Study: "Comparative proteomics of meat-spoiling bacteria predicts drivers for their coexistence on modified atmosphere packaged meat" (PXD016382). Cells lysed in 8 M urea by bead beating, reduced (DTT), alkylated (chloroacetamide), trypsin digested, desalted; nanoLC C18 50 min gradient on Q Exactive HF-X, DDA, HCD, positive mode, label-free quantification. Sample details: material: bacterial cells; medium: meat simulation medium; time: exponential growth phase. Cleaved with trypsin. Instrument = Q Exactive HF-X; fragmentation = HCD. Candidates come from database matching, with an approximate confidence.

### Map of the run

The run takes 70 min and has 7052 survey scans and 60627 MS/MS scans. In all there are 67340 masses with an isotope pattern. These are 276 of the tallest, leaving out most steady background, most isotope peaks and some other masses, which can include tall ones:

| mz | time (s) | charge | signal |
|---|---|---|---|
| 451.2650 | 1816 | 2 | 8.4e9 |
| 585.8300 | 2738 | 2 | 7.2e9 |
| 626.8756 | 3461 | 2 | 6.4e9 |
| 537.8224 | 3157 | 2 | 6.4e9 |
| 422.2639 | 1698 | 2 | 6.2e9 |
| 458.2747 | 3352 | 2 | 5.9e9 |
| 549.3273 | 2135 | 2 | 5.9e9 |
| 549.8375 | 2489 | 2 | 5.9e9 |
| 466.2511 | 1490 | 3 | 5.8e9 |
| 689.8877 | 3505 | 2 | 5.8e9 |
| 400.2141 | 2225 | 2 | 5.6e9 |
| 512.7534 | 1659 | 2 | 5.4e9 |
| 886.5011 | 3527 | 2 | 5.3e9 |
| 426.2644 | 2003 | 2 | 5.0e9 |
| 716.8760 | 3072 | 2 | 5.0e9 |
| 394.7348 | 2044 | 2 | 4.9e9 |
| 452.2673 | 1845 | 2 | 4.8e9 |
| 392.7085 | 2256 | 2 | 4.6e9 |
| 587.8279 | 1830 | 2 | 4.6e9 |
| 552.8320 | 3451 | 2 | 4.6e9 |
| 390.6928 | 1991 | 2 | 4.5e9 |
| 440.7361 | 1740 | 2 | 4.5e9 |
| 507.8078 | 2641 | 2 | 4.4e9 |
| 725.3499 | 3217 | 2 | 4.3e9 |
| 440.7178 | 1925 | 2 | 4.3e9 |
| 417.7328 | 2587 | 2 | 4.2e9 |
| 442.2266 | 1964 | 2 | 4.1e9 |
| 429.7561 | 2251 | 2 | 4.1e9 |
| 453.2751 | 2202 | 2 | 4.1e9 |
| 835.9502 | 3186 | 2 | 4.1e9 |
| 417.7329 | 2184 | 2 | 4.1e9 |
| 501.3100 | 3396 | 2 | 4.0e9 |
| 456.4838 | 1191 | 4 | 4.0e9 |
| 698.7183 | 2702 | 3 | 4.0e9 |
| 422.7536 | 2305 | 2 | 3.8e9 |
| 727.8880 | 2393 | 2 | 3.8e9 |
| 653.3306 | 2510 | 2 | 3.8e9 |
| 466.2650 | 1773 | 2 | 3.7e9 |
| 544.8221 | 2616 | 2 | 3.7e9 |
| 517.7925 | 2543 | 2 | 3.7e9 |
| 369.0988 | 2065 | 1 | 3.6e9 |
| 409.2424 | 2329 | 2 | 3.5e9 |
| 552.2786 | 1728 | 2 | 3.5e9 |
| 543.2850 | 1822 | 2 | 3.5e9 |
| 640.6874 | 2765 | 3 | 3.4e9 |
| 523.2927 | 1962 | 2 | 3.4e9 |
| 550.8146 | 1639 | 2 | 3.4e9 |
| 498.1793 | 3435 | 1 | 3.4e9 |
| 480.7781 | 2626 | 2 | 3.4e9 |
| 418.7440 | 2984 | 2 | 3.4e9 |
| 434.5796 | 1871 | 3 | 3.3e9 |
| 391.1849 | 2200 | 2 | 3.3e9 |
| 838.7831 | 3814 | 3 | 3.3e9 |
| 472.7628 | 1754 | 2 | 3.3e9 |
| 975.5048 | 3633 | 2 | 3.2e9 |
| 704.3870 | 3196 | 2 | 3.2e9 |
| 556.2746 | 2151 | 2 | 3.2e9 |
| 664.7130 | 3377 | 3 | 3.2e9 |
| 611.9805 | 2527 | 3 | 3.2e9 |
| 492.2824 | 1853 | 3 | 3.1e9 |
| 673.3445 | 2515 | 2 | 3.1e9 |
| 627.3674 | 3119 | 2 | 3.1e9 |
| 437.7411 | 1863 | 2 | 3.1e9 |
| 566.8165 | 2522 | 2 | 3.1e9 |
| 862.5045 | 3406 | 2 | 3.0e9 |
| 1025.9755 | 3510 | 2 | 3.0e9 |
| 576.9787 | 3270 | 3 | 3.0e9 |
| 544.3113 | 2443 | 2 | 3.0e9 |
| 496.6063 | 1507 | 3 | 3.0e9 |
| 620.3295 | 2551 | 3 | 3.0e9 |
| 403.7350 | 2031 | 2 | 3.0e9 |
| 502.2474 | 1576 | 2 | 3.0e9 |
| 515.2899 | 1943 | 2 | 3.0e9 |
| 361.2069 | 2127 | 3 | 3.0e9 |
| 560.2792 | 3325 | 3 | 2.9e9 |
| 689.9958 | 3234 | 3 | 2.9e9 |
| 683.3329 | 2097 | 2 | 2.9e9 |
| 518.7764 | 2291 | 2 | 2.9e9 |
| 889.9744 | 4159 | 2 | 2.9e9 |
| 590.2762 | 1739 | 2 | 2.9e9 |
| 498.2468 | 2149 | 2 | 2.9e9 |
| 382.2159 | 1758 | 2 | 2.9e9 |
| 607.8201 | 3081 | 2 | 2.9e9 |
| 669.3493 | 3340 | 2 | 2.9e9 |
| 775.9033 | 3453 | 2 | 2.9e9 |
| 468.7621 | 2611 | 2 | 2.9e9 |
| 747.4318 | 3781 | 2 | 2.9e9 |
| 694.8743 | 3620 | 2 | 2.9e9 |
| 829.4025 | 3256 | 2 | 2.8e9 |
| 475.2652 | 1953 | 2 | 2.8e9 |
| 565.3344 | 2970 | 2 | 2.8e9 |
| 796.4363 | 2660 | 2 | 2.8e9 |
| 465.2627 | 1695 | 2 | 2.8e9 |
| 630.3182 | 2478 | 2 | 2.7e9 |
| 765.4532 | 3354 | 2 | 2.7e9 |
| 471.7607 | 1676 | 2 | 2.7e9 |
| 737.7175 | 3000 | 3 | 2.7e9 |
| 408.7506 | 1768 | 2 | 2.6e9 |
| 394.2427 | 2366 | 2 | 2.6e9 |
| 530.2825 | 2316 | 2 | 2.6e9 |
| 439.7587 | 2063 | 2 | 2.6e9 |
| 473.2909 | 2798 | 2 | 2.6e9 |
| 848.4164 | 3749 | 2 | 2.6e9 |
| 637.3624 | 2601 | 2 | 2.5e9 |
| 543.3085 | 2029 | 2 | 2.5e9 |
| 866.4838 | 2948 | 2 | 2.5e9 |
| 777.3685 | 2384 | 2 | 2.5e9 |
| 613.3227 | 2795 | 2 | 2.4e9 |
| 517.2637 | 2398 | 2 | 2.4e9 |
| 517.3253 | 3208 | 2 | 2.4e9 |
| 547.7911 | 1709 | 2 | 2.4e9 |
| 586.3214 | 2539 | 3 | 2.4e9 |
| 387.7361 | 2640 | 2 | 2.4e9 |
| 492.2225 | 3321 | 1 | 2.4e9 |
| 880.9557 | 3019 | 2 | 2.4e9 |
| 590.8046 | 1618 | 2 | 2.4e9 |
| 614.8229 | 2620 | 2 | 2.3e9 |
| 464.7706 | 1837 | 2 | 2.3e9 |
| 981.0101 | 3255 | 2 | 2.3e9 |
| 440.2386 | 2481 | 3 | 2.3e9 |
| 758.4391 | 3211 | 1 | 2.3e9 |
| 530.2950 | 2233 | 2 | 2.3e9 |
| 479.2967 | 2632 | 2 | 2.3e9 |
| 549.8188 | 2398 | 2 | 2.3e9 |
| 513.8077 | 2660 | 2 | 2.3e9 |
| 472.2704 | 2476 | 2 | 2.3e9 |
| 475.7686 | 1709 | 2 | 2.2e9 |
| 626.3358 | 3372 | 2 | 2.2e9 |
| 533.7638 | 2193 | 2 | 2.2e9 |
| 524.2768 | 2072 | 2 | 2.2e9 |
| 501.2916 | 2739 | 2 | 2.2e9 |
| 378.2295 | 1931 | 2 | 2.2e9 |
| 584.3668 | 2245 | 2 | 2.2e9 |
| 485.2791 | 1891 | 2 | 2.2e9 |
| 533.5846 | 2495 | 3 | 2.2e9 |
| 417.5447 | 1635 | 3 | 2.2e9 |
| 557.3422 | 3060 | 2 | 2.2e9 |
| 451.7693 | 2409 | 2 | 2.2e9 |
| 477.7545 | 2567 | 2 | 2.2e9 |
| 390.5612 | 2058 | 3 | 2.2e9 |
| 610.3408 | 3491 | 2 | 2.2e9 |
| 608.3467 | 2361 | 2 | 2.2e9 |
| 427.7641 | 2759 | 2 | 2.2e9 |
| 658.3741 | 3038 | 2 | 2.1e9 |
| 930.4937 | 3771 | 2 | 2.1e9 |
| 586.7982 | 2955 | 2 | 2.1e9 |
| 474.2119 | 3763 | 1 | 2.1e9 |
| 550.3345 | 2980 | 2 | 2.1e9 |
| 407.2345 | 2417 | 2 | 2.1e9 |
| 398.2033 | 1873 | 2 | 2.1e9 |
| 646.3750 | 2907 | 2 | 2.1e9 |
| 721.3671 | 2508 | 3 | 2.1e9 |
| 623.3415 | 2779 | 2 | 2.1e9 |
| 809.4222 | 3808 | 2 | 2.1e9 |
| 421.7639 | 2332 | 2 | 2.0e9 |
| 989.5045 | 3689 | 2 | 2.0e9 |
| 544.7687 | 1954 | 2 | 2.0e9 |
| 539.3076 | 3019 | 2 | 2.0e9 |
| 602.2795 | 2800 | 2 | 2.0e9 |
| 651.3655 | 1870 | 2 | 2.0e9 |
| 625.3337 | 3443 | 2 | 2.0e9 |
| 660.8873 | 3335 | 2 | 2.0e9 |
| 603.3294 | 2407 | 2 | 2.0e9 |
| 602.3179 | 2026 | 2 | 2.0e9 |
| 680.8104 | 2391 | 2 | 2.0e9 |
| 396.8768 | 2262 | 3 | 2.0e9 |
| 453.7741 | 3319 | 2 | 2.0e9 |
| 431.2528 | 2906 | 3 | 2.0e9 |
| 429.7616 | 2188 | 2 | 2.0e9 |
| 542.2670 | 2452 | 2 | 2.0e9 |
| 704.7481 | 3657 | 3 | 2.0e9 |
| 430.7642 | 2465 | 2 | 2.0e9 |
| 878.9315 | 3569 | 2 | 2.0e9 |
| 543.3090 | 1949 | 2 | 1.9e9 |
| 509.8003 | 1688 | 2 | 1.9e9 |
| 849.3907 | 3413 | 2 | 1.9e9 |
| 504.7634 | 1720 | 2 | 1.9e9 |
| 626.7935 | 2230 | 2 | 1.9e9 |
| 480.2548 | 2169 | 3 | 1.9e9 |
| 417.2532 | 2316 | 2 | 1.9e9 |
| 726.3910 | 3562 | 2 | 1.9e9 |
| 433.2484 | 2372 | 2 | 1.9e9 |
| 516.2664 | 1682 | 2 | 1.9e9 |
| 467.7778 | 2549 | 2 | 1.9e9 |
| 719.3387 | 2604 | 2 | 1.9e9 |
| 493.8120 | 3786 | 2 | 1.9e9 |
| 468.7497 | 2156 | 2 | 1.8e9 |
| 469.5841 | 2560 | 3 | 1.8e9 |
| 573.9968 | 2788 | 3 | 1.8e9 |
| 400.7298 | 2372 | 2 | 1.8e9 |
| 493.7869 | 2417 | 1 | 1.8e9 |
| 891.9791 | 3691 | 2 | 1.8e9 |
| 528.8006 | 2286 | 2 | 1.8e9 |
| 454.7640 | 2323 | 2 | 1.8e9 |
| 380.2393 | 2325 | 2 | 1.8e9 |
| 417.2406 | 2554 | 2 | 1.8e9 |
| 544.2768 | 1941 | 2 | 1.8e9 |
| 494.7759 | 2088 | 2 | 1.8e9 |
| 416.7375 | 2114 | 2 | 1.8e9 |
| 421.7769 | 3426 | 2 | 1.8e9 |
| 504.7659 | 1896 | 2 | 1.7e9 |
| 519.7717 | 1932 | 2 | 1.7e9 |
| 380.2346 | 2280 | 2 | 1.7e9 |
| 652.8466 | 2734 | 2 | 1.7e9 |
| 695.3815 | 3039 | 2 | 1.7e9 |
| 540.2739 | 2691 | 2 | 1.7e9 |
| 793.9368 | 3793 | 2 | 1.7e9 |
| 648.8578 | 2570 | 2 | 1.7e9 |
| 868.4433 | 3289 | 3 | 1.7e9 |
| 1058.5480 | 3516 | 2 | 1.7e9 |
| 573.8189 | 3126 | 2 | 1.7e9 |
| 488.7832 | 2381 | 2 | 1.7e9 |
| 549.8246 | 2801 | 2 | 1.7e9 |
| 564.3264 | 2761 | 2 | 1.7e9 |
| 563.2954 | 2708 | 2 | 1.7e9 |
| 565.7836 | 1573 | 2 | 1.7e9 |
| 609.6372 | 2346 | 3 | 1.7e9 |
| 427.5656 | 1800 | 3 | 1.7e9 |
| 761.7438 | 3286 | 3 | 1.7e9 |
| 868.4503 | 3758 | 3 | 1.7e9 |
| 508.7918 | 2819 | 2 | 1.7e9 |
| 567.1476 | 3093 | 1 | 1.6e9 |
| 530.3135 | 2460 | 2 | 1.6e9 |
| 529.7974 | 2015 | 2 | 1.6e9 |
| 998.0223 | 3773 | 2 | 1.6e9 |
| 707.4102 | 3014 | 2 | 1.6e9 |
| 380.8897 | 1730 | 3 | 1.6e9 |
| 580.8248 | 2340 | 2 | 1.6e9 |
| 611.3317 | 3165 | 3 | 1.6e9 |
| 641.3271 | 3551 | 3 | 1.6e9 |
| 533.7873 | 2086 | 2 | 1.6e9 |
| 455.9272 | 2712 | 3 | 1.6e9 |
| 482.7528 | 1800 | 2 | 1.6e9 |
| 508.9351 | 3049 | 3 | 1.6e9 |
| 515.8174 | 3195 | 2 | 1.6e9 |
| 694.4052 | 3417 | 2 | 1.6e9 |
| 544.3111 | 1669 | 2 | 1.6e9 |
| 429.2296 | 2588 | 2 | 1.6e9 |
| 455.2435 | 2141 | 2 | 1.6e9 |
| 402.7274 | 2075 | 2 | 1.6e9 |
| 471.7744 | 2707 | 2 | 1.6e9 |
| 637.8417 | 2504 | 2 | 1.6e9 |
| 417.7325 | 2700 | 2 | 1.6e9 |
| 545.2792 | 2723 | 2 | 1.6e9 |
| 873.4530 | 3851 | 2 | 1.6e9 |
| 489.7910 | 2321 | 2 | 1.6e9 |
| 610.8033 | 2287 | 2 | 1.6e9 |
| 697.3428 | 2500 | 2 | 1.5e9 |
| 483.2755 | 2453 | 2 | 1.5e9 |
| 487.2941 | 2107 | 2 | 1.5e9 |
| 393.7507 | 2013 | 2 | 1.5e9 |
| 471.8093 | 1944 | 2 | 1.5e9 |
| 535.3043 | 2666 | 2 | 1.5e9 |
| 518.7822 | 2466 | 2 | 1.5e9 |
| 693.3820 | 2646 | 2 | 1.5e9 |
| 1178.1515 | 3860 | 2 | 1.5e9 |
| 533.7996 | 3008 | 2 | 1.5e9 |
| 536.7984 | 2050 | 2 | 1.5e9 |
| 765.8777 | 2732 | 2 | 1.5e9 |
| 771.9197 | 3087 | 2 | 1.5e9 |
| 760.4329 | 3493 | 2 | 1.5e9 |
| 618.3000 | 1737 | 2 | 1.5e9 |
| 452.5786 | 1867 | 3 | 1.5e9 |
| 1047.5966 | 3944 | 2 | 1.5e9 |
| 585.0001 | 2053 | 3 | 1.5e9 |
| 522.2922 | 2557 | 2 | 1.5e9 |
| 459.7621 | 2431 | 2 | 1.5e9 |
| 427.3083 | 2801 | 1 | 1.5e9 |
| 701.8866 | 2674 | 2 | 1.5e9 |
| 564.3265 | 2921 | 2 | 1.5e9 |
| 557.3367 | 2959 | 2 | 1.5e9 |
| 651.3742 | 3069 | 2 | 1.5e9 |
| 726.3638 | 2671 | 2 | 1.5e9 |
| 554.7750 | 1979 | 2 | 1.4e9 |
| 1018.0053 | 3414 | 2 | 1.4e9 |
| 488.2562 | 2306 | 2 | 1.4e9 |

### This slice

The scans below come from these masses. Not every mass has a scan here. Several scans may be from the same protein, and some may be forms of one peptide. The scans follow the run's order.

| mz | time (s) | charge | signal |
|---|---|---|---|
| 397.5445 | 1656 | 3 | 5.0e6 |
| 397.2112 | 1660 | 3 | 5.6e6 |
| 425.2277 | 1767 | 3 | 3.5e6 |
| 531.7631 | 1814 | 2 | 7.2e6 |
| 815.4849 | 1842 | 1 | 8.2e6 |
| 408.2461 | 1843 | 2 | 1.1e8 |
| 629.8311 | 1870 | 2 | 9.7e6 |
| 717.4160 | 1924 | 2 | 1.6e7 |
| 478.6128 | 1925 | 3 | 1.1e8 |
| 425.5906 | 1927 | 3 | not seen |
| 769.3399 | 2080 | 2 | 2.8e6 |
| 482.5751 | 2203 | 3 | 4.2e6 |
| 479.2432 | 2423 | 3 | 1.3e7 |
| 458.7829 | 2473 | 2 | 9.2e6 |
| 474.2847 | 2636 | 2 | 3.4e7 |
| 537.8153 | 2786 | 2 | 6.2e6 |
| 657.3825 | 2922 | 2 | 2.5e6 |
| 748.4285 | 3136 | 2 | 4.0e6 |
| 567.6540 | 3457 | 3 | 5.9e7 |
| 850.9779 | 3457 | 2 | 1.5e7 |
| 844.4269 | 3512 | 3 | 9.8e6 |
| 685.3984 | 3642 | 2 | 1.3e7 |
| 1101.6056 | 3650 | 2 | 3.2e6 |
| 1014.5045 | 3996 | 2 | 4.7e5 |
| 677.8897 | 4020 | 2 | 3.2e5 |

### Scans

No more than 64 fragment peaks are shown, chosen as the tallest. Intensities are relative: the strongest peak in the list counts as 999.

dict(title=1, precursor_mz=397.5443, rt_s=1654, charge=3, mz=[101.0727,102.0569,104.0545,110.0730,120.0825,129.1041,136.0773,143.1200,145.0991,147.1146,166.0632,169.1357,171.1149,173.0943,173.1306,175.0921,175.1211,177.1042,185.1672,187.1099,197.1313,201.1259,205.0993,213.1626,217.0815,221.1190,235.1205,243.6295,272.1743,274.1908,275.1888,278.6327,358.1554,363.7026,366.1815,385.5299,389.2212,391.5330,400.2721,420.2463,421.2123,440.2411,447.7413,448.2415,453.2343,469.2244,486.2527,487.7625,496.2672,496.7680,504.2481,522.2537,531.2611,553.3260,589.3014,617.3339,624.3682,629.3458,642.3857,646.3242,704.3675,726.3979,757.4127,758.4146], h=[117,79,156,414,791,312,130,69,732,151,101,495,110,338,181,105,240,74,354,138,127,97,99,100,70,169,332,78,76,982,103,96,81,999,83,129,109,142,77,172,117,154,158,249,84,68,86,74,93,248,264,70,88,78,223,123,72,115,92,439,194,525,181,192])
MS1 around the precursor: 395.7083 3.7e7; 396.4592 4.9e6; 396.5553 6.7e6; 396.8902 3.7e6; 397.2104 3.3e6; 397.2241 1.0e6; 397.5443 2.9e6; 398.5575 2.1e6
Interpreted peaks:
  175.1211 y1 +R
  274.1908 y2 +V
  389.2212 y3 +D
  504.2481 y4 +D
  617.3339 y5 +L
  704.3675 y6 +S
  531.2611 y9²⁺ +GYH
  486.2527 b4
  243.6295 b4²⁺
  522.2537 y9-H2O²⁺
  469.2244 b4-NH3
  278.6327 b5-NH3²⁺
  391.5330 prec-NH3³⁺
  358.1554 int(GYH)
  110.0730 immonium H
  136.0773 immonium Y
Top candidate: KGYHSLDDVR at M+1, 99%
Source protein: dihydroorotate oxidase (fumarate) (KII88_07905, A0AB35G0Y2)

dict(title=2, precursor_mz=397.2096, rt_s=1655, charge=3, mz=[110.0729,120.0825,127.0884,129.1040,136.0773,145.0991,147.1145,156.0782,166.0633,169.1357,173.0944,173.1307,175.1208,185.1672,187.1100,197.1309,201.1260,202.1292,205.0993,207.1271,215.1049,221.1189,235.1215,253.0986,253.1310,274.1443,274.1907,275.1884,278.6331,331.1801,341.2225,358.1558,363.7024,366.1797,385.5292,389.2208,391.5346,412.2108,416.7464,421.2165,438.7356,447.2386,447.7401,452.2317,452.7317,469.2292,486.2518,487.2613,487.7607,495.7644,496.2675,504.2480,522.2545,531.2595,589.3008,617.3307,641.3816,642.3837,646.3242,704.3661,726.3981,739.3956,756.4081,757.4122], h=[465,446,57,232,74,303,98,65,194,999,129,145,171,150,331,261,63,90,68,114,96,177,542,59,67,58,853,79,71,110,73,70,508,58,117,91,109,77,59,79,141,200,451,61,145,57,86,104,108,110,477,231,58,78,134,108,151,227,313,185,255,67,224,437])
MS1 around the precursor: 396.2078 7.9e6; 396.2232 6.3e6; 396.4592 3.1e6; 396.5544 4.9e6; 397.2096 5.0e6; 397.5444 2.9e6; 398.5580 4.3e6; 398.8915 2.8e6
Interpreted peaks:
  175.1208 y1 +R
  274.1907 y2 +V
  389.2208 y3 +D
  504.2480 y4 +D
  617.3307 y5 +L
  704.3661 y6 +S
  421.2165 y7²⁺ +H
  531.2595 y9²⁺ +GY
  486.2518 b4
  412.2108 y7-H2O²⁺
  522.2545 y9-H2O²⁺
  331.1801 b3-H2O
  469.2292 b4-NH3
  278.6331 b5-NH3²⁺
  391.5346 prec-NH3³⁺
  358.1558 int(GYH)
  110.0729 immonium H
  136.0773 immonium Y
Top candidate: KGYHSLDDVR, 99%
Source protein: dihydroorotate oxidase (fumarate) (KII88_07905, A0AB35G0Y2)

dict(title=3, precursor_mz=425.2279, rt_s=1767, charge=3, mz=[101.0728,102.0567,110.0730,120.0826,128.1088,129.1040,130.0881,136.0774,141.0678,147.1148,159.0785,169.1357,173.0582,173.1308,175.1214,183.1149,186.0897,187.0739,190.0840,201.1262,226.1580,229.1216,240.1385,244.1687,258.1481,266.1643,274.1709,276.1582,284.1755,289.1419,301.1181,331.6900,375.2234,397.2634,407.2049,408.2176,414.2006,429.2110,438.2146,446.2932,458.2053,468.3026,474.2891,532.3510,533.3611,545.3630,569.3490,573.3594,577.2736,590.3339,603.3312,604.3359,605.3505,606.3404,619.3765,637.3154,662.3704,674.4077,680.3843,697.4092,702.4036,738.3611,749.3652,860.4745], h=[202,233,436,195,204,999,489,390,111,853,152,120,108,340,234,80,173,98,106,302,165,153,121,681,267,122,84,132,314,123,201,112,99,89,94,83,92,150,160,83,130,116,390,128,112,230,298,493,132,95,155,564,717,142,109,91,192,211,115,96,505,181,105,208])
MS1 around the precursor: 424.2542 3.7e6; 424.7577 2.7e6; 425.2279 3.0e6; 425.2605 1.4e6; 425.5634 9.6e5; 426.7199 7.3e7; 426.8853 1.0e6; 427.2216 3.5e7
Interpreted peaks:
  147.1148 y1 +K
  284.1755 y2 +H
  397.2634 y3 +I
  468.3026 y4 +A
  569.3490 y5 +T
  697.4092 y6 +Q
  860.4745 y7 +Y
  229.1216 b2 +ID
  414.2006 b4 +GQ
  577.2736 b5 +Y
  129.1040 y1-H2O
  130.0881 y1-NH3
  266.1643 y2-H2O
  680.3843 y6-NH3
  201.1262 a2
  258.1481 a3
  301.1181 int(DGQ)
  101.0728 immonium Q
  110.0730 immonium H
  136.0774 immonium Y
Top candidate: IDGQYQTAIHK, 99%
Source protein: Nickel import system ATP-binding protein NikD (KII88_05070, A0AB35FYY7)

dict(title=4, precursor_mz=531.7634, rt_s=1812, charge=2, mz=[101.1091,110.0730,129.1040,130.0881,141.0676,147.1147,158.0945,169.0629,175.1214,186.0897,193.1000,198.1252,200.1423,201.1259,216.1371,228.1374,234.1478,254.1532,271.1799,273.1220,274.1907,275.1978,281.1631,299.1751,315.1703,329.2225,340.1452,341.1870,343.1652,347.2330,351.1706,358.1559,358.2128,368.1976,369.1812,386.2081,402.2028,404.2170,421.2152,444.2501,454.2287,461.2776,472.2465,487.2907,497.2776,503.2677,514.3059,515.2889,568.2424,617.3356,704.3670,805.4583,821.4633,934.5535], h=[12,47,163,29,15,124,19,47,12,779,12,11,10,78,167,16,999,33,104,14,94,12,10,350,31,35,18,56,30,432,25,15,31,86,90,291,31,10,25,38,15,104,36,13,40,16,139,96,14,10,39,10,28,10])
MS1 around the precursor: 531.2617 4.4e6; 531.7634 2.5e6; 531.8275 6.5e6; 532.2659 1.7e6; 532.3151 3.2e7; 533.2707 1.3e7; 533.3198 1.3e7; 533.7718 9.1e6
Interpreted peaks:
  175.1214 y1 +R
  274.1907 y2 +V
  617.3356 y5 +LDD
  704.3670 y6 +S
  421.2152 y7²⁺ +H
  358.1559 b3 +GYH
  158.0945 y1-NH3
  340.1452 b3-H2O
  193.1000 a2
  110.0730 immonium H
Top candidate: GYHSLDDVR at M+1, 75%; none of these, 25%
Source protein: dihydroorotate oxidase (fumarate) (KII88_07905, A0AB35G0Y2), if the peptide is right

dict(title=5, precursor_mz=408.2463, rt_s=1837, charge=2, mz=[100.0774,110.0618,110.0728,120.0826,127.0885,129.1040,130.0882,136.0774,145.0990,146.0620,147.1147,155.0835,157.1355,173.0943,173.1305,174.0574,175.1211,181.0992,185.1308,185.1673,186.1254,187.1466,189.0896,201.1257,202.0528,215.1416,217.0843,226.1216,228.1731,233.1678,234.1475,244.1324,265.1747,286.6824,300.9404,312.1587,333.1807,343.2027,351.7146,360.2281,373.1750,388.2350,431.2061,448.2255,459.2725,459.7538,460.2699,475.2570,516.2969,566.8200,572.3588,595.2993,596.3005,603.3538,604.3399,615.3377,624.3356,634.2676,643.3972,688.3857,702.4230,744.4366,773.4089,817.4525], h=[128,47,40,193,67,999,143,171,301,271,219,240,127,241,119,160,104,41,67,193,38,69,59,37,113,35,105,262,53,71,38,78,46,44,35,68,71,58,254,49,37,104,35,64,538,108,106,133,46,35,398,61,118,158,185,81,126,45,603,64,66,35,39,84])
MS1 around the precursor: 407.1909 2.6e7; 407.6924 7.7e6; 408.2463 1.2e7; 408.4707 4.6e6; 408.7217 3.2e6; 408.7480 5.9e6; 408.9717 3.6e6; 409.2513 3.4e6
Interpreted peaks:
  175.1211 y1 +R
  388.2350 y3 +NV
  459.2725 y4 +A
  572.3588 y5 +L
  286.6824 y5²⁺
  643.3972 y6 +A
  173.0943 b2 +AT
  244.1324 b3 +A
  155.0835 b2-H2O
  226.1216 b3-H2O
  145.0990 a2
Top candidate: ATALANVR, 99%
Source protein: dihydroorotate oxidase (fumarate) (KII88_07905, A0AB35G0Y2)

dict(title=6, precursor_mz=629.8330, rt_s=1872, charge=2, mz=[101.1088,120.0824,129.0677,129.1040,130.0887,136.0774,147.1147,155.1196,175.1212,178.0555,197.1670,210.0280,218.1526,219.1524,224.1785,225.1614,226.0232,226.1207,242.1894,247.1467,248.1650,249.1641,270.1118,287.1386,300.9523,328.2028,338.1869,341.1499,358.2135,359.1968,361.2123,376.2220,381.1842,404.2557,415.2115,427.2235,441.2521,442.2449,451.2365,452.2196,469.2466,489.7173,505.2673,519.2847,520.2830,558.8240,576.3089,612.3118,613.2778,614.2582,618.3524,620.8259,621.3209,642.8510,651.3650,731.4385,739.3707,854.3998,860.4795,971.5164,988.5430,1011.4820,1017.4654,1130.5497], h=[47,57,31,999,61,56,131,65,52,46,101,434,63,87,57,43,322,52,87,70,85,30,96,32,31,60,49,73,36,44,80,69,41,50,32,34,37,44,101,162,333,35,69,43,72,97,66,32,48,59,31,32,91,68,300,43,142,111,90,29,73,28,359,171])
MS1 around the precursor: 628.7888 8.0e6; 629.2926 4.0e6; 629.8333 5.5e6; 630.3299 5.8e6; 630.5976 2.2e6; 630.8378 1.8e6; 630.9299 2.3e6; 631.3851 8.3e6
Interpreted peaks:
  147.1147 y1 +K
  248.1650 y2 +T
  376.2220 y3 +Q
  505.2673 y4 +E
  576.3089 y5 +A
  739.3707 y6 +Y
  854.3998 y7 +D
  1017.4654 y8 +Y
  1130.5497 y9 +L
  242.1894 b2 +KL
  520.2830 b4 +YD
  1011.4820 b8
  129.1040 y1-H2O
  130.0887 y1-NH3
  358.2135 y3-H2O
  359.1968 y3-NH3
  224.1785 b2-H2O
  225.1614 b2-NH3
  101.1088 a1
  620.8259 prec-H2O²⁺
  136.0774 immonium Y
Top candidate: KLYDYAEQTK, 90%
Source protein: DUF2785 domain-containing protein (KII88_08640, A0AB35G249)

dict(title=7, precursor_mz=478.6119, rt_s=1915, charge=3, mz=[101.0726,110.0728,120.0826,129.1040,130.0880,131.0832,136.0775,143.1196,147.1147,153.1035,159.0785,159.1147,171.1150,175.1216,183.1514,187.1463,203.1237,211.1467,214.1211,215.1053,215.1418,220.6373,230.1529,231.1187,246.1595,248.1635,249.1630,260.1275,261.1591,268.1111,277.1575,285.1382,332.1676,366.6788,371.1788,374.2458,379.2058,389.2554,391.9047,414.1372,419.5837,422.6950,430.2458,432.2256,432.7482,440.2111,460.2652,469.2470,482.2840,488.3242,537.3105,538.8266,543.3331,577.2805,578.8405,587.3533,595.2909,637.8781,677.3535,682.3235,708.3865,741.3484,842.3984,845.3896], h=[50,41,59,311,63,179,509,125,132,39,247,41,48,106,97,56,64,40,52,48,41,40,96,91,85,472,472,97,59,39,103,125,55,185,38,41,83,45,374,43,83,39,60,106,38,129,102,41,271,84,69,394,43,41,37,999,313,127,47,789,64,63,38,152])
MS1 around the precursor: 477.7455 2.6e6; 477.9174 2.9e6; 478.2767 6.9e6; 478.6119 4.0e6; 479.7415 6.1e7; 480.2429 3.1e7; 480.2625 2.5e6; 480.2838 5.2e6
Interpreted peaks:
  175.1216 y1 +R
  220.6373 y4²⁺ +PAP
  708.3865 y7 +PGN
  432.7482 y8²⁺ +R
  482.2840 y9²⁺ +V
  538.8266 y10²⁺ +L
  587.3533 y11²⁺ +P
  391.9047 y11³⁺
  637.8781 y12²⁺ +T
  159.0785 b2 +SA
  260.1275 b3 +T
  578.8405 y11-NH3²⁺
  131.0832 a2
Top candidate: SATPLVRPGNPAPR at M+1, 99%
Source protein: dihydroorotate oxidase (fumarate) (KII88_07905, A0AB35G0Y2)

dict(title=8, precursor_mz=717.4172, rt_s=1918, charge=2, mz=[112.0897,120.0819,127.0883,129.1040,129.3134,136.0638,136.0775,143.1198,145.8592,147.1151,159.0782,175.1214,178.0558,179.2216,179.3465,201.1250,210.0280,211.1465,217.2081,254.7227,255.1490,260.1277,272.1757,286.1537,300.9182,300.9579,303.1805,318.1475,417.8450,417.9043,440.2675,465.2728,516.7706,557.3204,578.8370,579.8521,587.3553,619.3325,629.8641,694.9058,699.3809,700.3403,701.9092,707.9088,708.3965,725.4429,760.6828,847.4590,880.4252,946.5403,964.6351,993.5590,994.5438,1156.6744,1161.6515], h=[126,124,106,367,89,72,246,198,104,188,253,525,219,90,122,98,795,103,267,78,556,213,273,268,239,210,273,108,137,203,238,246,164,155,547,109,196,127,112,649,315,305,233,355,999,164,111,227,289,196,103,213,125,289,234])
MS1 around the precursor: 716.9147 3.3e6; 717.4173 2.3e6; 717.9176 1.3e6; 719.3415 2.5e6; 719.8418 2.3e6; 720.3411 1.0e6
Interpreted peaks:
  175.1214 y1 +R
  272.1757 y2 +P
  440.2675 y4 +PA
  587.3553 y11²⁺
  159.0782 b2 +SA
  260.1277 b3 +T
  725.4429 b7
  993.5590 b10 +PGN
  1161.6515 b12 +PA
  629.8641 b13²⁺ +P
  255.1490 y2-NH3
  847.4590 y8-NH3
  946.5403 y9-NH3
  1156.6744 y11-NH3
  578.8370 y11-NH3²⁺
  707.9088 prec-H2O²⁺
  708.3965 prec-NH3²⁺
  211.1465 int(PL)
  112.0897 immonium R-NH3
Top candidate: SATPLVRPGNPAPR at M+1, 90%
Source protein: dihydroorotate oxidase (fumarate) (KII88_07905, A0AB35G0Y2)

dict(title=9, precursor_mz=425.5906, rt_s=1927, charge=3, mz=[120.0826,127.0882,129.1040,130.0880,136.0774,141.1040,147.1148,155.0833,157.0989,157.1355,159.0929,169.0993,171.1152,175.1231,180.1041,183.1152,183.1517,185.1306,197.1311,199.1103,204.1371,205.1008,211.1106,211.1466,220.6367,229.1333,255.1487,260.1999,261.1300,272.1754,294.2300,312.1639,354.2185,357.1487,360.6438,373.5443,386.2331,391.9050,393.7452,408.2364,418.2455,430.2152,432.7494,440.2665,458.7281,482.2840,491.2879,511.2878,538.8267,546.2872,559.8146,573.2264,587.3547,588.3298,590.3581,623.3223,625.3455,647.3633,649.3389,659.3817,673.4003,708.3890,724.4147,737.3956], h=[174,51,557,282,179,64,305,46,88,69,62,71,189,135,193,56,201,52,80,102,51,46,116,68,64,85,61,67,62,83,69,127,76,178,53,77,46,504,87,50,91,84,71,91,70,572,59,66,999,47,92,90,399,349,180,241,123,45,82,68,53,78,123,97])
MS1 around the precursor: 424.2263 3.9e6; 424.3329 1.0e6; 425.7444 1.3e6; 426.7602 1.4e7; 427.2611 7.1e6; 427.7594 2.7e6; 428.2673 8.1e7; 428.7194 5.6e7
Interpreted peaks:
  175.1231 y1 +R
  272.1754 y2 +P
  440.2665 y4 +PA
  220.6367 y4²⁺
  708.3890 y7 +PGN
  432.7494 y8²⁺ +R
  482.2840 y9²⁺ +V
  538.8267 y10²⁺ +L
  587.3547 y11²⁺ +P
  391.9050 y11³⁺
  199.1103 b2 +TP
  418.2455 b8²⁺
  255.1487 y2-NH3
  171.1152 a2
Top candidate: TPLVRPGNPAPR, 99%
Source protein: dihydroorotate oxidase (fumarate) (KII88_07905, A0AB35G0Y2)

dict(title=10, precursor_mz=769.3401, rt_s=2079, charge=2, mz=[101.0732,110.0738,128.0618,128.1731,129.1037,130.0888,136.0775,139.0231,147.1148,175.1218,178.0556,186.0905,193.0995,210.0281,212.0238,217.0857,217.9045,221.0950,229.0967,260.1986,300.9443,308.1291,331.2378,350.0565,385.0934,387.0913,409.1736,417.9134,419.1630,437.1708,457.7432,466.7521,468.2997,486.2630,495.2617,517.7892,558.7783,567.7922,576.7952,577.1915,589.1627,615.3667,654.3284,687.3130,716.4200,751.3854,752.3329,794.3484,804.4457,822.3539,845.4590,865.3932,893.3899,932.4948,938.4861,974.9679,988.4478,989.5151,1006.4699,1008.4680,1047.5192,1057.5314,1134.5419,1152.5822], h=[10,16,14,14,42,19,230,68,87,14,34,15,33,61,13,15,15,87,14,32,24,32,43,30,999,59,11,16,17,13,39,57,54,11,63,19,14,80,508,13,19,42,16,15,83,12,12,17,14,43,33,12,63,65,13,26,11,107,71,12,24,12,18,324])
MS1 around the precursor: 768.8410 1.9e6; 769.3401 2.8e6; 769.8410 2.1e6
Interpreted peaks: none made
Top candidate: none found

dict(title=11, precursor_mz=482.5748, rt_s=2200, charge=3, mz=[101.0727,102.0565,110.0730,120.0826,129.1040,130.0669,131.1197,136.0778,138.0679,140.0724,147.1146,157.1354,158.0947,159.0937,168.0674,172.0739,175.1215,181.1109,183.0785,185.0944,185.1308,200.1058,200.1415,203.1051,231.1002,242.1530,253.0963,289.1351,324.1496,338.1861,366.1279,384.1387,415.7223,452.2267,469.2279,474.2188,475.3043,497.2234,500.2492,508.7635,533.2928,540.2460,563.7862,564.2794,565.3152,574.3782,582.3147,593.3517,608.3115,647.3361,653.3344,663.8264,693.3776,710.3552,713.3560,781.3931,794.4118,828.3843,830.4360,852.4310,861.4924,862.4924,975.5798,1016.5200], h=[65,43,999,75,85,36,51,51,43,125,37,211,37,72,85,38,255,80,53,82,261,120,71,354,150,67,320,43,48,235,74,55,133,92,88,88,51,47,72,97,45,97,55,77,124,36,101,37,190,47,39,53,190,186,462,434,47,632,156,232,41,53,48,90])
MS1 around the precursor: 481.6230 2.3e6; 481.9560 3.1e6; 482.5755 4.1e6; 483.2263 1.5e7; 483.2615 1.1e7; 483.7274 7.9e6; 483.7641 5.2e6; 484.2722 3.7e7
Interpreted peaks:
  175.1215 y1 +R
  452.2267 y3 +YN
  565.3152 y4 +L
  693.3776 y5 +Q
  830.4360 y6 +H
  415.7223 y6²⁺
  1016.5200 y7 +W
  508.7635 y7²⁺
  608.3115 y9²⁺ +AQ
  231.1002 b2 +TE
  158.0947 y1-NH3
  500.2492 y7-NH3²⁺
  564.2794 y8-NH3²⁺
  663.8264 y10-H2O²⁺
  203.1051 a2
  101.0727 immonium Q
  102.0565 immonium E
  110.0730 immonium H
  136.0778 immonium Y
  159.0937 immonium W
Top candidate: TEAQWHQLYNR, 98%
Source protein: DUF2785 domain-containing protein (KII88_08640, A0AB35G249)
Likely also present: HDMLYMR (2+), giving b2 253.0963, b3 384.1387, y3 469.2279, b4 497.2234, y4 582.3147, y5 713.3560, y6 828.3843

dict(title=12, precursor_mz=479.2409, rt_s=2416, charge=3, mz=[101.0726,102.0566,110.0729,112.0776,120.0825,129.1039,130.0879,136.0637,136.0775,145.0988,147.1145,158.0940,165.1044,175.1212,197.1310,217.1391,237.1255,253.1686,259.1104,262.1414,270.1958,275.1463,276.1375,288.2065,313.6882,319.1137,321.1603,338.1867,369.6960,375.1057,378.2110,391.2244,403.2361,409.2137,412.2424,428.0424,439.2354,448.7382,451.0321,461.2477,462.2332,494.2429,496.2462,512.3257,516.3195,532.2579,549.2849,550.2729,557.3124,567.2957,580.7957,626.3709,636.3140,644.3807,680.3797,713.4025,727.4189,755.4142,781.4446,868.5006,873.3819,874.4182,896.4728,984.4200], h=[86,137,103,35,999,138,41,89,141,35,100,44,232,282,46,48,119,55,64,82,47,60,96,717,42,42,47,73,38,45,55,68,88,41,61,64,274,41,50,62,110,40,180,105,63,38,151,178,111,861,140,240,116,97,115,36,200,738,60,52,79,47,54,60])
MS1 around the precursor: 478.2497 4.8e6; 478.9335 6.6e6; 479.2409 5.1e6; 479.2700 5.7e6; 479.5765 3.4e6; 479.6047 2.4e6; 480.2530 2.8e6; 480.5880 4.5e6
Interpreted peaks:
  175.1212 y1 +R
  288.2065 y2 +I
  403.2361 y3 +D
  516.3195 y4 +L
  644.3807 y5 +Q
  781.4446 y6 +H
  391.2244 y6²⁺
  896.4728 y7 +D
  448.7382 y7²⁺
  580.7957 y9²⁺ +TY
  276.1375 b2 +FQ
  158.0940 y1-NH3
  270.1958 y2-H2O
  626.3709 y5-H2O
  313.6882 y5-H2O²⁺
  636.3140 y10-NH3²⁺
  259.1104 b2-NH3
  494.2429 int(DHQL)
  101.0726 immonium Q
  110.0729 immonium H
  120.0825 immonium F
  136.0775 immonium Y
Top candidate: FQTYDHQLDIR, 90%
Source protein: DUF2785 domain-containing protein (KII88_08640, A0AB35G249)

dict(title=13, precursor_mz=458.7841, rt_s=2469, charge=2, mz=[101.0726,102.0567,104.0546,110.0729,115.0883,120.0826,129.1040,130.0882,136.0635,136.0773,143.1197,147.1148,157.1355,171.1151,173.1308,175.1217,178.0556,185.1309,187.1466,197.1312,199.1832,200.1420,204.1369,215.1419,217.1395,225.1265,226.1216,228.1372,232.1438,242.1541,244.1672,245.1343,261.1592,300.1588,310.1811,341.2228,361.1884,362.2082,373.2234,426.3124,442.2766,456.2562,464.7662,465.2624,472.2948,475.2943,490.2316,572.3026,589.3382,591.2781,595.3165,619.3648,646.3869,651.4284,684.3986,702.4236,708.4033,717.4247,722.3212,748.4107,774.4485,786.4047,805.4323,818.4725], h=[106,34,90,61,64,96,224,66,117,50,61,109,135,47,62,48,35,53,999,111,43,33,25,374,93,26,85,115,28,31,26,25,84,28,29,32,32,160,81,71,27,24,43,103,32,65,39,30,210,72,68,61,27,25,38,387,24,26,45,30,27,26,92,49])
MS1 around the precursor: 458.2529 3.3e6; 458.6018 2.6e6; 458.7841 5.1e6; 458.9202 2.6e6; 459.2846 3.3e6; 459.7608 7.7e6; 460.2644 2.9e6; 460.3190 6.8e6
Interpreted peaks:
  147.1148 y1 +K
  261.1592 y2 +N
  362.2082 y3 +T
  475.2943 y4 +I
  589.3382 y5 +N
  702.4236 y6 +I
  215.1419 b2 +TL
  442.2766 b4 +IN
  129.1040 y1-H2O
  130.0882 y1-NH3
  197.1312 b2-H2O
  187.1466 a2
  200.1420 int(IN-CO)
  228.1372 int(IN)
  341.2228 int(LIN)
Top candidate: TLINITNK, 99%
Source protein: ABC transporter substrate-binding protein (C122C_1322, A0ABM9V0L1)
Likely also present: LGEFVPTR (2+), giving b2 171.1151, y1 175.1217, b3 300.1588, y3 373.2234, y4 472.2948, y5 619.3648, y6 748.4107, y7 805.4323

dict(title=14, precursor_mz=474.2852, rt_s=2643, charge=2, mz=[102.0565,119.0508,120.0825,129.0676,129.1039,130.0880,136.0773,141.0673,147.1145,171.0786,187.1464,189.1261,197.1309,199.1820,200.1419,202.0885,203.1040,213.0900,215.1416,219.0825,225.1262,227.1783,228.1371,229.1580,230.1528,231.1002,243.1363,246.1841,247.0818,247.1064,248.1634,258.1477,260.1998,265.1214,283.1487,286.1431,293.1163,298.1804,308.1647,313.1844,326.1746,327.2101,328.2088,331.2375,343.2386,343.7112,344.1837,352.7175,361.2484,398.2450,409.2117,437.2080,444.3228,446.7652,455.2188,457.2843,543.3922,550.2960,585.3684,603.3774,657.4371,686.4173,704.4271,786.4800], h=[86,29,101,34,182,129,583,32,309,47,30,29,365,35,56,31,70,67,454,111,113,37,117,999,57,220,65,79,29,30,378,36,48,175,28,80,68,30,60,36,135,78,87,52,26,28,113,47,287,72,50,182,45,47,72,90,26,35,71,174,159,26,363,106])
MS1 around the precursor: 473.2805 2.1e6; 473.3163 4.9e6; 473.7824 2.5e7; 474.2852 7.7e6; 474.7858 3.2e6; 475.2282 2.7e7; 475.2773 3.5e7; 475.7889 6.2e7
Interpreted peaks:
  147.1145 y1 +K
  248.1634 y2 +T
  361.2484 y3 +L
  603.3774 y5 +EI
  704.4271 y6 +T
  352.7175 y6²⁺
  243.1363 b2 +EL
  344.1837 b3 +T
  129.1039 y1-H2O
  130.0880 y1-NH3
  230.1528 y2-H2O
  343.2386 y3-H2O
  229.1580 y4-NH3²⁺
  585.3684 y5-H2O
  686.4173 y6-H2O
  343.7112 y6-H2O²⁺
  225.1262 b2-H2O
  326.1746 b3-H2O
  455.2188 b4-H2O
  102.0565 a1
  215.1416 a2
  199.1820 int(IL-CO)
  203.1040 int(TE-CO)
  213.0900 int(TE-H2O)
  227.1783 int(IL)
  231.1002 int(TE)
Top candidate: ELTEILTK at M+1, 99%
Source protein: dihydroorotate oxidase (fumarate) (KII88_07905, A0AB35G0Y2)

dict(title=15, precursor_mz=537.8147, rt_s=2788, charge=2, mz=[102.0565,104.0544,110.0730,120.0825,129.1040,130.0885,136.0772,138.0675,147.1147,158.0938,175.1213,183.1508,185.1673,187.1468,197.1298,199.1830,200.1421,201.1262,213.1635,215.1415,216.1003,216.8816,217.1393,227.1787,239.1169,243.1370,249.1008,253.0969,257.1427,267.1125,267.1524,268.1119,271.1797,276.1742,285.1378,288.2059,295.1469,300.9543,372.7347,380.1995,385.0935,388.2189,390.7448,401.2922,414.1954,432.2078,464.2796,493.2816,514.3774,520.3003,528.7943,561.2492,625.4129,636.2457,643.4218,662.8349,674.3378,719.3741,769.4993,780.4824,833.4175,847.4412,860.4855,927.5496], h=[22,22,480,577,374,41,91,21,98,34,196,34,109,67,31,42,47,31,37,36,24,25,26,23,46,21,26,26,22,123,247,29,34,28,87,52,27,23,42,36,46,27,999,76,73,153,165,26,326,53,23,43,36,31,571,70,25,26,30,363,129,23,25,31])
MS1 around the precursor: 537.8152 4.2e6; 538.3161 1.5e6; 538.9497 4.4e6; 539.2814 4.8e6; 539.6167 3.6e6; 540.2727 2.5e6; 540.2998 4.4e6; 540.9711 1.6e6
Interpreted peaks:
  175.1213 y1 +R
  288.2059 y2 +L
  401.2922 y3 +I
  514.3774 y4 +I
  643.4218 y5 +E
  780.4824 y6 +H
  390.7448 y6²⁺
  927.5496 y7 +F
  464.2796 y7²⁺
  295.1469 b2 +FF
  432.2078 b3 +H
  561.2492 b4 +E
  674.3378 b5 +I
  158.0938 y1-NH3
  271.1797 y2-NH3
  625.4129 y5-H2O
  414.1954 b3-H2O
  267.1524 a2
  199.1830 int(II-CO)
  215.1415 int(EI-CO)
  227.1787 int(II)
  239.1169 int(HE-CO)
  243.1370 int(EI)
  249.1008 int(HE-H2O)
  257.1427 int(FH-CO)
  267.1125 int(HE)
  285.1378 int(FH)
  380.1995 int(HEI)
  493.2816 int(HEII)
  102.0565 immonium E
  110.0730 immonium H
  120.0825 immonium F
Top candidate: FFHEIILR, 99%
Source protein: DUF2785 domain-containing protein (KII88_08640, A0AB35G249)

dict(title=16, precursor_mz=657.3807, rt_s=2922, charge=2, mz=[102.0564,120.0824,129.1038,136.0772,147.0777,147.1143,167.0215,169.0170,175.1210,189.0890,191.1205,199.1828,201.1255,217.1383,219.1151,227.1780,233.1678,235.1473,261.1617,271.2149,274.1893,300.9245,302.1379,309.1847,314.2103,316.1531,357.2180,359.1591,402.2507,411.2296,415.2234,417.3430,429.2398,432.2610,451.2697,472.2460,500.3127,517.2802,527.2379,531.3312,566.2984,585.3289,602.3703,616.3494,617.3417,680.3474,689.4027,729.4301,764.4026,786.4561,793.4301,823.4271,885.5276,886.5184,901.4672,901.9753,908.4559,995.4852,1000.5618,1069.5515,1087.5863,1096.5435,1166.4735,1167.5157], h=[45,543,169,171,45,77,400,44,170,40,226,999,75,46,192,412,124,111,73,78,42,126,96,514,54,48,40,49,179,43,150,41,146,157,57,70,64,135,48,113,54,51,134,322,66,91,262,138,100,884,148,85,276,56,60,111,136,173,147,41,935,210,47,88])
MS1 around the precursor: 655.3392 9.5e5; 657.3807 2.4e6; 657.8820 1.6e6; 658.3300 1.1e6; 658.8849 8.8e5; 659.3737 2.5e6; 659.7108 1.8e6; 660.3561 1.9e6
Interpreted peaks:
  175.1210 y1 +R
  402.2507 y3 +VQ
  517.2802 y4 +D
  616.3494 y5 +V
  729.4301 y6 +I
  786.4561 y7 +G
  885.5276 y8 +V
  1000.5618 y9 +D
  1087.5863 y10 +S
  227.1780 b2 +LI
  314.2103 b3 +S
  429.2398 b4 +D
  585.3289 b6 +VG
  411.2296 b4-H2O
  199.1828 a2
  201.1255 int(IS)
  302.1379 int(SDV)
  316.1531 int(ISD)
  359.1591 int(SDVG)
  415.2234 int(ISDV)
Top candidate: LISDVGIVDVQR, 99%
Source protein: Nickel import system ATP-binding protein NikD (KII88_05070, A0AB35FYY7)
Likely also present: FATSDLNDLYR (2+), giving b2 219.1151, y3 451.2697, y4 566.2984, y5 680.3474, y6 793.4301, y7 908.4559, y8 995.4852, y9 1096.5435

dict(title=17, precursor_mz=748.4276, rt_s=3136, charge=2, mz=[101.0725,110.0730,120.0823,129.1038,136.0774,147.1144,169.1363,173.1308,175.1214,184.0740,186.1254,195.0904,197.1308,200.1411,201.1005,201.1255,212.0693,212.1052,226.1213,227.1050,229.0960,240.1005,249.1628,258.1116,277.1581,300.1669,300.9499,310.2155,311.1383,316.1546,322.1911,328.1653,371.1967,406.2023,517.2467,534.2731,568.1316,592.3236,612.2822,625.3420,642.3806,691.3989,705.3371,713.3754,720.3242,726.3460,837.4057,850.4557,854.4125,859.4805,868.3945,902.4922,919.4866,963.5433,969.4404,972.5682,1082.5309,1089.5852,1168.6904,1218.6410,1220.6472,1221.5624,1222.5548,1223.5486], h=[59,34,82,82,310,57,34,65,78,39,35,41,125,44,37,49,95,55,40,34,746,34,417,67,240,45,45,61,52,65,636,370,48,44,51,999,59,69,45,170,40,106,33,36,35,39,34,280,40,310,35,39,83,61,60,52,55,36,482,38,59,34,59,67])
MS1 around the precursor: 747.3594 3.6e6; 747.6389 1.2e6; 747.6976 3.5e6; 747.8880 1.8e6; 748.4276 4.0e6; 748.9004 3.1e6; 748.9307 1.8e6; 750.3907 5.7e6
Interpreted peaks:
  147.1144 y1 +K
  592.3236 y5
  859.4805 y8 +PAV
  972.5682 y9 +I
  1168.6904 y11 +PV
  691.3989 y13²⁺ +NV
  229.0960 b2 +NN
  328.1653 b3 +V
  129.1038 y1-H2O
  212.0693 b2-NH3
  311.1383 b3-NH3
  201.1005 a2
  300.1669 a3
  310.2155 int(PVI)
Top candidate: NNVPVIPAVNTMVK, 99%
Source protein: ABC transporter substrate-binding protein (C122C_1322, A0ABM9V0L1)
Likely also present: YLEQLPQPFYAK (2+), giving b2 277.1581, b3 406.2023, y5 625.3420, y7 850.4557, y8 963.5433, y10 1220.6472

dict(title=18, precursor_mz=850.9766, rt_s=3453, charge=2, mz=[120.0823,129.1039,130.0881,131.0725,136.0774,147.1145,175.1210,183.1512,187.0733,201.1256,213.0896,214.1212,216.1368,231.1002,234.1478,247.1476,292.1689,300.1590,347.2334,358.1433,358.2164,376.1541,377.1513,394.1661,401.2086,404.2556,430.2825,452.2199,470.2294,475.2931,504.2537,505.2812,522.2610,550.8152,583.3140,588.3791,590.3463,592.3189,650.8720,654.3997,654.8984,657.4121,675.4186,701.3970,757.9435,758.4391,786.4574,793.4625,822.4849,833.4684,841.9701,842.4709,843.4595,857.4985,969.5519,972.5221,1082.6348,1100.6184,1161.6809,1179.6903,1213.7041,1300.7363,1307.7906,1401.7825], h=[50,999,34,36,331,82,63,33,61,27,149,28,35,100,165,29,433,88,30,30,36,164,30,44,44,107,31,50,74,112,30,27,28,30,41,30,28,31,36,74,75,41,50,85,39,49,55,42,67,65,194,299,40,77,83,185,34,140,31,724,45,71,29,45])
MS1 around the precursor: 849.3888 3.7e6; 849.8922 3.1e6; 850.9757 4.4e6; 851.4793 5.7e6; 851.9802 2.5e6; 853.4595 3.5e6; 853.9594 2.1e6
Interpreted peaks:
  147.1145 y1 +K
  234.1478 y2 +S
  347.2334 y3 +L
  404.2556 y4 +G
  475.2931 y5 +A
  588.3791 y6 +I
  675.4186 y7 +S
  822.4849 y8 +F
  969.5519 y9 +F
  1082.6348 y10 +I
  1179.6903 y11 +P
  590.3463 y11²⁺
  1307.7906 y12 +K
  654.3997 y12²⁺
  786.4574 y14²⁺ +TY
  231.1002 b2 +ET
  394.1661 b3 +Y
  522.2610 b4 +K
  129.1039 y1-H2O
  130.0881 y1-NH3
  216.1368 y2-H2O
  1161.6809 y11-H2O
  213.0896 b2-H2O
  376.1541 b3-H2O
  504.2537 b4-H2O
  841.9701 prec-H2O²⁺
  842.4709 prec-NH3²⁺
  201.1256 int(SI)
  292.1689 int(YK)
  358.2164 int(PIF)
  592.3189 int(PIFFS)
  120.0823 immonium F
  136.0774 immonium Y
  654.8984 y12²⁺ isotope
Top candidate: ETYKPIFFSIAGLSK, 99%
Source protein: dihydroorotate oxidase (fumarate) (KII88_07905, A0AB35G0Y2)

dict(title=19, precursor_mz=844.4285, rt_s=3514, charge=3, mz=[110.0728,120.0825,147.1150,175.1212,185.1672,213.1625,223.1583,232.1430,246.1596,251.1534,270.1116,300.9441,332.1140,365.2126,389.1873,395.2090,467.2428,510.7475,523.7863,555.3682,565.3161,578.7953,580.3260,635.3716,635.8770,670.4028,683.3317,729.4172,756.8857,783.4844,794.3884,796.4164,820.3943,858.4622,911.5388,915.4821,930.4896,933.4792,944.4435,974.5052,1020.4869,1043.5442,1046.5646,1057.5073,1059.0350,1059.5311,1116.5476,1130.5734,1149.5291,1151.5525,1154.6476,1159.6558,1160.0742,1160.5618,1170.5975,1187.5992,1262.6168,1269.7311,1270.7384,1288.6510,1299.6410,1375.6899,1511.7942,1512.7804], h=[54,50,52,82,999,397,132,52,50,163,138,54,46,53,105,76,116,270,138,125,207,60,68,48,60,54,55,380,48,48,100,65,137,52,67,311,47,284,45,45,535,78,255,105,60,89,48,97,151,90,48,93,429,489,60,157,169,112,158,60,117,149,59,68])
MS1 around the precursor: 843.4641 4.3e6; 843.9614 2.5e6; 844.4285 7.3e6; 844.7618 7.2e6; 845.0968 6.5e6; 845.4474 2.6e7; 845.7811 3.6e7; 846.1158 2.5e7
Interpreted peaks:
  175.1212 y1 +R
  232.1430 y2 +G
  395.2090 y3 +Y
  565.3161 y5 +GI
  794.3884 y7 +ND
  1020.4869 y9 +PE
  510.7475 y9²⁺
  1149.5291 y10 +E
  1262.6168 y11 +L
  756.8857 y13²⁺ +HI
  1059.0350 y18²⁺
  1116.5476 y19²⁺ +D
  213.1625 b2 +LV
  578.7953 b10²⁺
  1511.7942 b13 +ILE
  389.1873 y7-NH3²⁺
  1151.5525 y20-NH3²⁺
  796.4164 b14-NH3²⁺
  185.1672 a2
  223.1583 int(HI-CO)
  251.1534 int(HI)
  332.1140 int(SDE)
  110.0728 immonium H
  120.0825 immonium F
  1059.5311 y18²⁺ isotope
Top candidate: LVSDEQLFSHILEPENDGIYGR, 99%
Source protein: DUF2785 domain-containing protein (KII88_08640, A0AB35G249)

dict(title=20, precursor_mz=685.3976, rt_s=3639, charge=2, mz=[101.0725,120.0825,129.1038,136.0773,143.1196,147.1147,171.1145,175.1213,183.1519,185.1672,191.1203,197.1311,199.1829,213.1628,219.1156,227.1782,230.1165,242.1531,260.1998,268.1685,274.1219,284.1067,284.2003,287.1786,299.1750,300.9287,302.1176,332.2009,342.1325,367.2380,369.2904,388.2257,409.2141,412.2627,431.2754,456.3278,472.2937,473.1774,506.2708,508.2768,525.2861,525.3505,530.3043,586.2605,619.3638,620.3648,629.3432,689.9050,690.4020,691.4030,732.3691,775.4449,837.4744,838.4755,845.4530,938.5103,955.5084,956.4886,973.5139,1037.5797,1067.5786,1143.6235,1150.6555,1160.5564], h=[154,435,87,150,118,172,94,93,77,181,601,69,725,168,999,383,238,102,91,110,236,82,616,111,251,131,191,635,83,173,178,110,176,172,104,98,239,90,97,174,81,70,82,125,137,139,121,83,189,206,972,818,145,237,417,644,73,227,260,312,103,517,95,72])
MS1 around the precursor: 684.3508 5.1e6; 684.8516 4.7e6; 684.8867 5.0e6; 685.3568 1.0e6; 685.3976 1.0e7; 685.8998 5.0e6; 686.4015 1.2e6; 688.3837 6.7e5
Interpreted peaks:
  147.1147 y1 +K
  260.1998 y2 +I
  506.2708 y4 +DM
  732.3691 y6 +PE
  845.4530 y7 +L
  973.5139 y8 +Q
  1143.6235 y10 +GL
  227.1782 b2 +LL
  284.2003 b3 +G
  525.3505 b5 +LQ
  129.1038 y1-H2O
  955.5084 y8-H2O
  956.4886 y8-NH3
  199.1829 a2
  299.1750 int(GLQ)
  342.1325 int(PED)
  412.2627 int(LGLQ)
  473.1774 int(PEDM)
  586.2605 int(PEDMI)
  101.0725 immonium Q
Top candidate: LLGLQLPEDMIK, 99%
Source protein: a variant or close relative of ABC transporter substrate-binding protein (C122C_1322, A0ABM9V0L1)
Likely also present: AFIVYPGIVFDK (2+), giving b2 219.1156, b3 332.2009, y3 409.2141, y7 775.4449, y8 938.5103, y9 1037.5797

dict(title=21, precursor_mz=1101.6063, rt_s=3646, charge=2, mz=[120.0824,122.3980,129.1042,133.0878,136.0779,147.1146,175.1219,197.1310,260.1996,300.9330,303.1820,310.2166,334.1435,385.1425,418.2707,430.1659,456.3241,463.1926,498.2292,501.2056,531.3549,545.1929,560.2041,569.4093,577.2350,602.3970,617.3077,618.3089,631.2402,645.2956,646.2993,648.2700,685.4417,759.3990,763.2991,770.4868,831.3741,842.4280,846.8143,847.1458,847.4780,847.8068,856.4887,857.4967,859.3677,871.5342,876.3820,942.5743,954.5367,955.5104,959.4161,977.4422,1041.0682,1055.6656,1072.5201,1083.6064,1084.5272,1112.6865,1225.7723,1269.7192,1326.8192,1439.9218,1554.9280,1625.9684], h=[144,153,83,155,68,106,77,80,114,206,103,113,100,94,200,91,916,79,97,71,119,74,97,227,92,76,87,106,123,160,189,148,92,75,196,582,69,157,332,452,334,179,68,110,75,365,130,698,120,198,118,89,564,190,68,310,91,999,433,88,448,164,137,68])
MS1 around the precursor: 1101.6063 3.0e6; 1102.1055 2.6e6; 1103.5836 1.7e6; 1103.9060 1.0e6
Interpreted peaks:
  147.1146 y1 +K
  418.2707 y4 +SLA
  531.3549 y5 +L
  602.3970 y6 +A
  770.4868 y8 +PA
  871.5342 y9 +T
  942.5743 y10 +A
  1055.6656 y11 +I
  1112.6865 y12 +G
  1225.7723 y13 +L
  1326.8192 y14 +T
  1554.9280 y16 +DL
  1625.9684 y17 +A
  334.1435 b3 +FAN[Deamidated]
  463.1926 b4 +E
  577.2350 b5 +N
  648.2700 b6 +A
  763.2991 b7 +D
  876.3820 b8 +L
  977.4422 b9 +T
  129.1042 y1-H2O
  560.2041 b5-NH3
  631.2402 b6-NH3
  859.3677 b8-NH3
  959.4161 b9-H2O
  1072.5201 b10-H2O
  430.1659 int(AN[Deamidated]EN)
  120.0824 immonium F
Top candidate: FAN[Deamidated]ENADLTLGIATPAALSLAK, 95%
Source protein: ABC transporter substrate-binding protein (C122C_1322, A0ABM9V0L1)

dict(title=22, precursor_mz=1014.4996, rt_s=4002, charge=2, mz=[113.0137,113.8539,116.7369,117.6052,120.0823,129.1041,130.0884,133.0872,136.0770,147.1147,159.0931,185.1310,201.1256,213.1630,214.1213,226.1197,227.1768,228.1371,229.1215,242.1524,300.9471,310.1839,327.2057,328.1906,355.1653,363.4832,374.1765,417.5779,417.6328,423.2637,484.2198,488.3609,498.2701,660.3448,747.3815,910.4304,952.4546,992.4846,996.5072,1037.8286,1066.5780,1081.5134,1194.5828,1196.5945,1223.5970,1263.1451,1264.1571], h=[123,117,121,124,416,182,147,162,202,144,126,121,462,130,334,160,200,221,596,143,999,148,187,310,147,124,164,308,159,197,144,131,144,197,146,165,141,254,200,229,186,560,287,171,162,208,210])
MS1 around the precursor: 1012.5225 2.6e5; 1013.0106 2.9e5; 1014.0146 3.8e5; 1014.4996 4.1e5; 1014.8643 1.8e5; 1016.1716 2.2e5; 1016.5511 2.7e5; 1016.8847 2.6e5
Interpreted peaks: none made
Top candidate: no peptide assigned

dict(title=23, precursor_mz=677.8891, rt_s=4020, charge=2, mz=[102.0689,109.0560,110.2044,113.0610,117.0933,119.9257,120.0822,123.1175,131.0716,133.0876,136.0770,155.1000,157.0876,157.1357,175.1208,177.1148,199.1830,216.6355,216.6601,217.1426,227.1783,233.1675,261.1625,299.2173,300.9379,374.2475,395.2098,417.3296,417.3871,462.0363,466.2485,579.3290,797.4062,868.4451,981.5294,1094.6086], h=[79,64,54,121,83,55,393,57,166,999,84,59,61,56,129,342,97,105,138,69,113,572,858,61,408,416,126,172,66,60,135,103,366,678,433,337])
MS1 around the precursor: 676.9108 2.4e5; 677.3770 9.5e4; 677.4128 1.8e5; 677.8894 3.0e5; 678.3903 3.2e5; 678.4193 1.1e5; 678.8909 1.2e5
Interpreted peaks:
  175.1208 y1 +R
  395.2098 y3 +GY
  466.2485 y4 +A
  579.3290 y5 +L
  797.4062 y7 +SM
  868.4451 y8 +A
  981.5294 y9 +L
  1094.6086 y10 +L
  261.1625 b2 +LF
  374.2475 b3 +L
  233.1675 a2
  199.1830 int(LL-CO)
  227.1783 int(LL)
  120.0822 immonium F
  136.0770 immonium Y
Top candidate: LFLLASMLAGYR, 99%
Source protein: DUF2785 domain-containing protein (KII88_08640, A0AB35G249)

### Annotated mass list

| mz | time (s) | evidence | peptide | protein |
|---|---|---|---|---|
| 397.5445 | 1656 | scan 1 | KGYHSLDDVR at M+1 | dihydroorotate oxidase (fumarate) (A0AB35G0Y2) |
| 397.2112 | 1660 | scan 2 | KGYHSLDDVR | dihydroorotate oxidase (fumarate) (A0AB35G0Y2) |
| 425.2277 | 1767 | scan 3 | IDGQYQTAIHK | Nickel import system ATP-binding protein NikD (A0AB35FYY7) |
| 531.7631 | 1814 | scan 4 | GYHSLDDVR at M+1 (uncertain) | dihydroorotate oxidase (fumarate) (A0AB35G0Y2), if the peptide is right |
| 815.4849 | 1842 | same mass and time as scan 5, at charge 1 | ATALANVR | dihydroorotate oxidase (fumarate) (A0AB35G0Y2) |
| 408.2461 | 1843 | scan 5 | ATALANVR | dihydroorotate oxidase (fumarate) (A0AB35G0Y2) |
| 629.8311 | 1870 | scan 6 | KLYDYAEQTK | DUF2785 domain-containing protein (A0AB35G249) |
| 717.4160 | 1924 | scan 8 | SATPLVRPGNPAPR at M+1 | dihydroorotate oxidase (fumarate) (A0AB35G0Y2) |
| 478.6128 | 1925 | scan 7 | SATPLVRPGNPAPR at M+1 | dihydroorotate oxidase (fumarate) (A0AB35G0Y2) |
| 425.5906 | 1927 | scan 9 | TPLVRPGNPAPR | dihydroorotate oxidase (fumarate) (A0AB35G0Y2) |
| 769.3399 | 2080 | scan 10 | unlabelled | - |
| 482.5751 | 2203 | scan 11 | TEAQWHQLYNR | DUF2785 domain-containing protein (A0AB35G249) |
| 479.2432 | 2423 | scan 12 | FQTYDHQLDIR | DUF2785 domain-containing protein (A0AB35G249) |
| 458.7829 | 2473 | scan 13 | TLINITNK | ABC transporter substrate-binding protein (A0ABM9V0L1) |
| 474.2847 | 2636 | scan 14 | ELTEILTK at M+1 | dihydroorotate oxidase (fumarate) (A0AB35G0Y2) |
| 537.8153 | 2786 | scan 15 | FFHEIILR | DUF2785 domain-containing protein (A0AB35G249) |
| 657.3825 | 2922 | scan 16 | LISDVGIVDVQR | Nickel import system ATP-binding protein NikD (A0AB35FYY7) |
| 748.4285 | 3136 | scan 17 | NNVPVIPAVNTMVK | ABC transporter substrate-binding protein (A0ABM9V0L1) |
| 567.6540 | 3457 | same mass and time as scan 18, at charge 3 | ETYKPIFFSIAGLSK | dihydroorotate oxidase (fumarate) (A0AB35G0Y2) |
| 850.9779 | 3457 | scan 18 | ETYKPIFFSIAGLSK | dihydroorotate oxidase (fumarate) (A0AB35G0Y2) |
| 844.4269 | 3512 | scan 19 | LVSDEQLFSHILEPENDGIYGR | DUF2785 domain-containing protein (A0AB35G249) |
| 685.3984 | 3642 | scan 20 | LLGLQLPEDMIK | a variant or close relative of ABC transporter substrate-binding protein (A0ABM9V0L1) |
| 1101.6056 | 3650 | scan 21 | FAN[Deamidated]ENADLTLGIATPAALSLAK | ABC transporter substrate-binding protein (A0ABM9V0L1) |
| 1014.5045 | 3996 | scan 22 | unlabelled | - |
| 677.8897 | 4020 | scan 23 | LFLLASMLAGYR | DUF2785 domain-containing protein (A0AB35G249) |

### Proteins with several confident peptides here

- Scans 1, 2, 5, 7, 8, 9, 14 and 18: 6 peptides of dihydroorotate oxidase (fumarate) (KII88_07905, A0AB35G0Y2). These scans cover residues 46-59, 91-105, 226-233 and 288-305 of its 312 residues. Scan 4 may belong here too.
- Scans 3 and 16: 2 peptides of Nickel import system ATP-binding protein NikD (KII88_05070, A0AB35FYY7). These scans cover residues 17-27 and 135-146 of its 331 residues.
- Scans 6, 11, 12, 15, 19 and 23: 6 peptides of DUF2785 domain-containing protein (KII88_08640, A0AB35G249). These scans cover residues 59-69, 131-152, 230-241, 292-302, 305-312 and 320-329 of its 333 residues.
- Scans 13, 17, 20 and 21: 4 peptides of ABC transporter substrate-binding protein (C122C_1322, A0ABM9V0L1) or of its close relatives.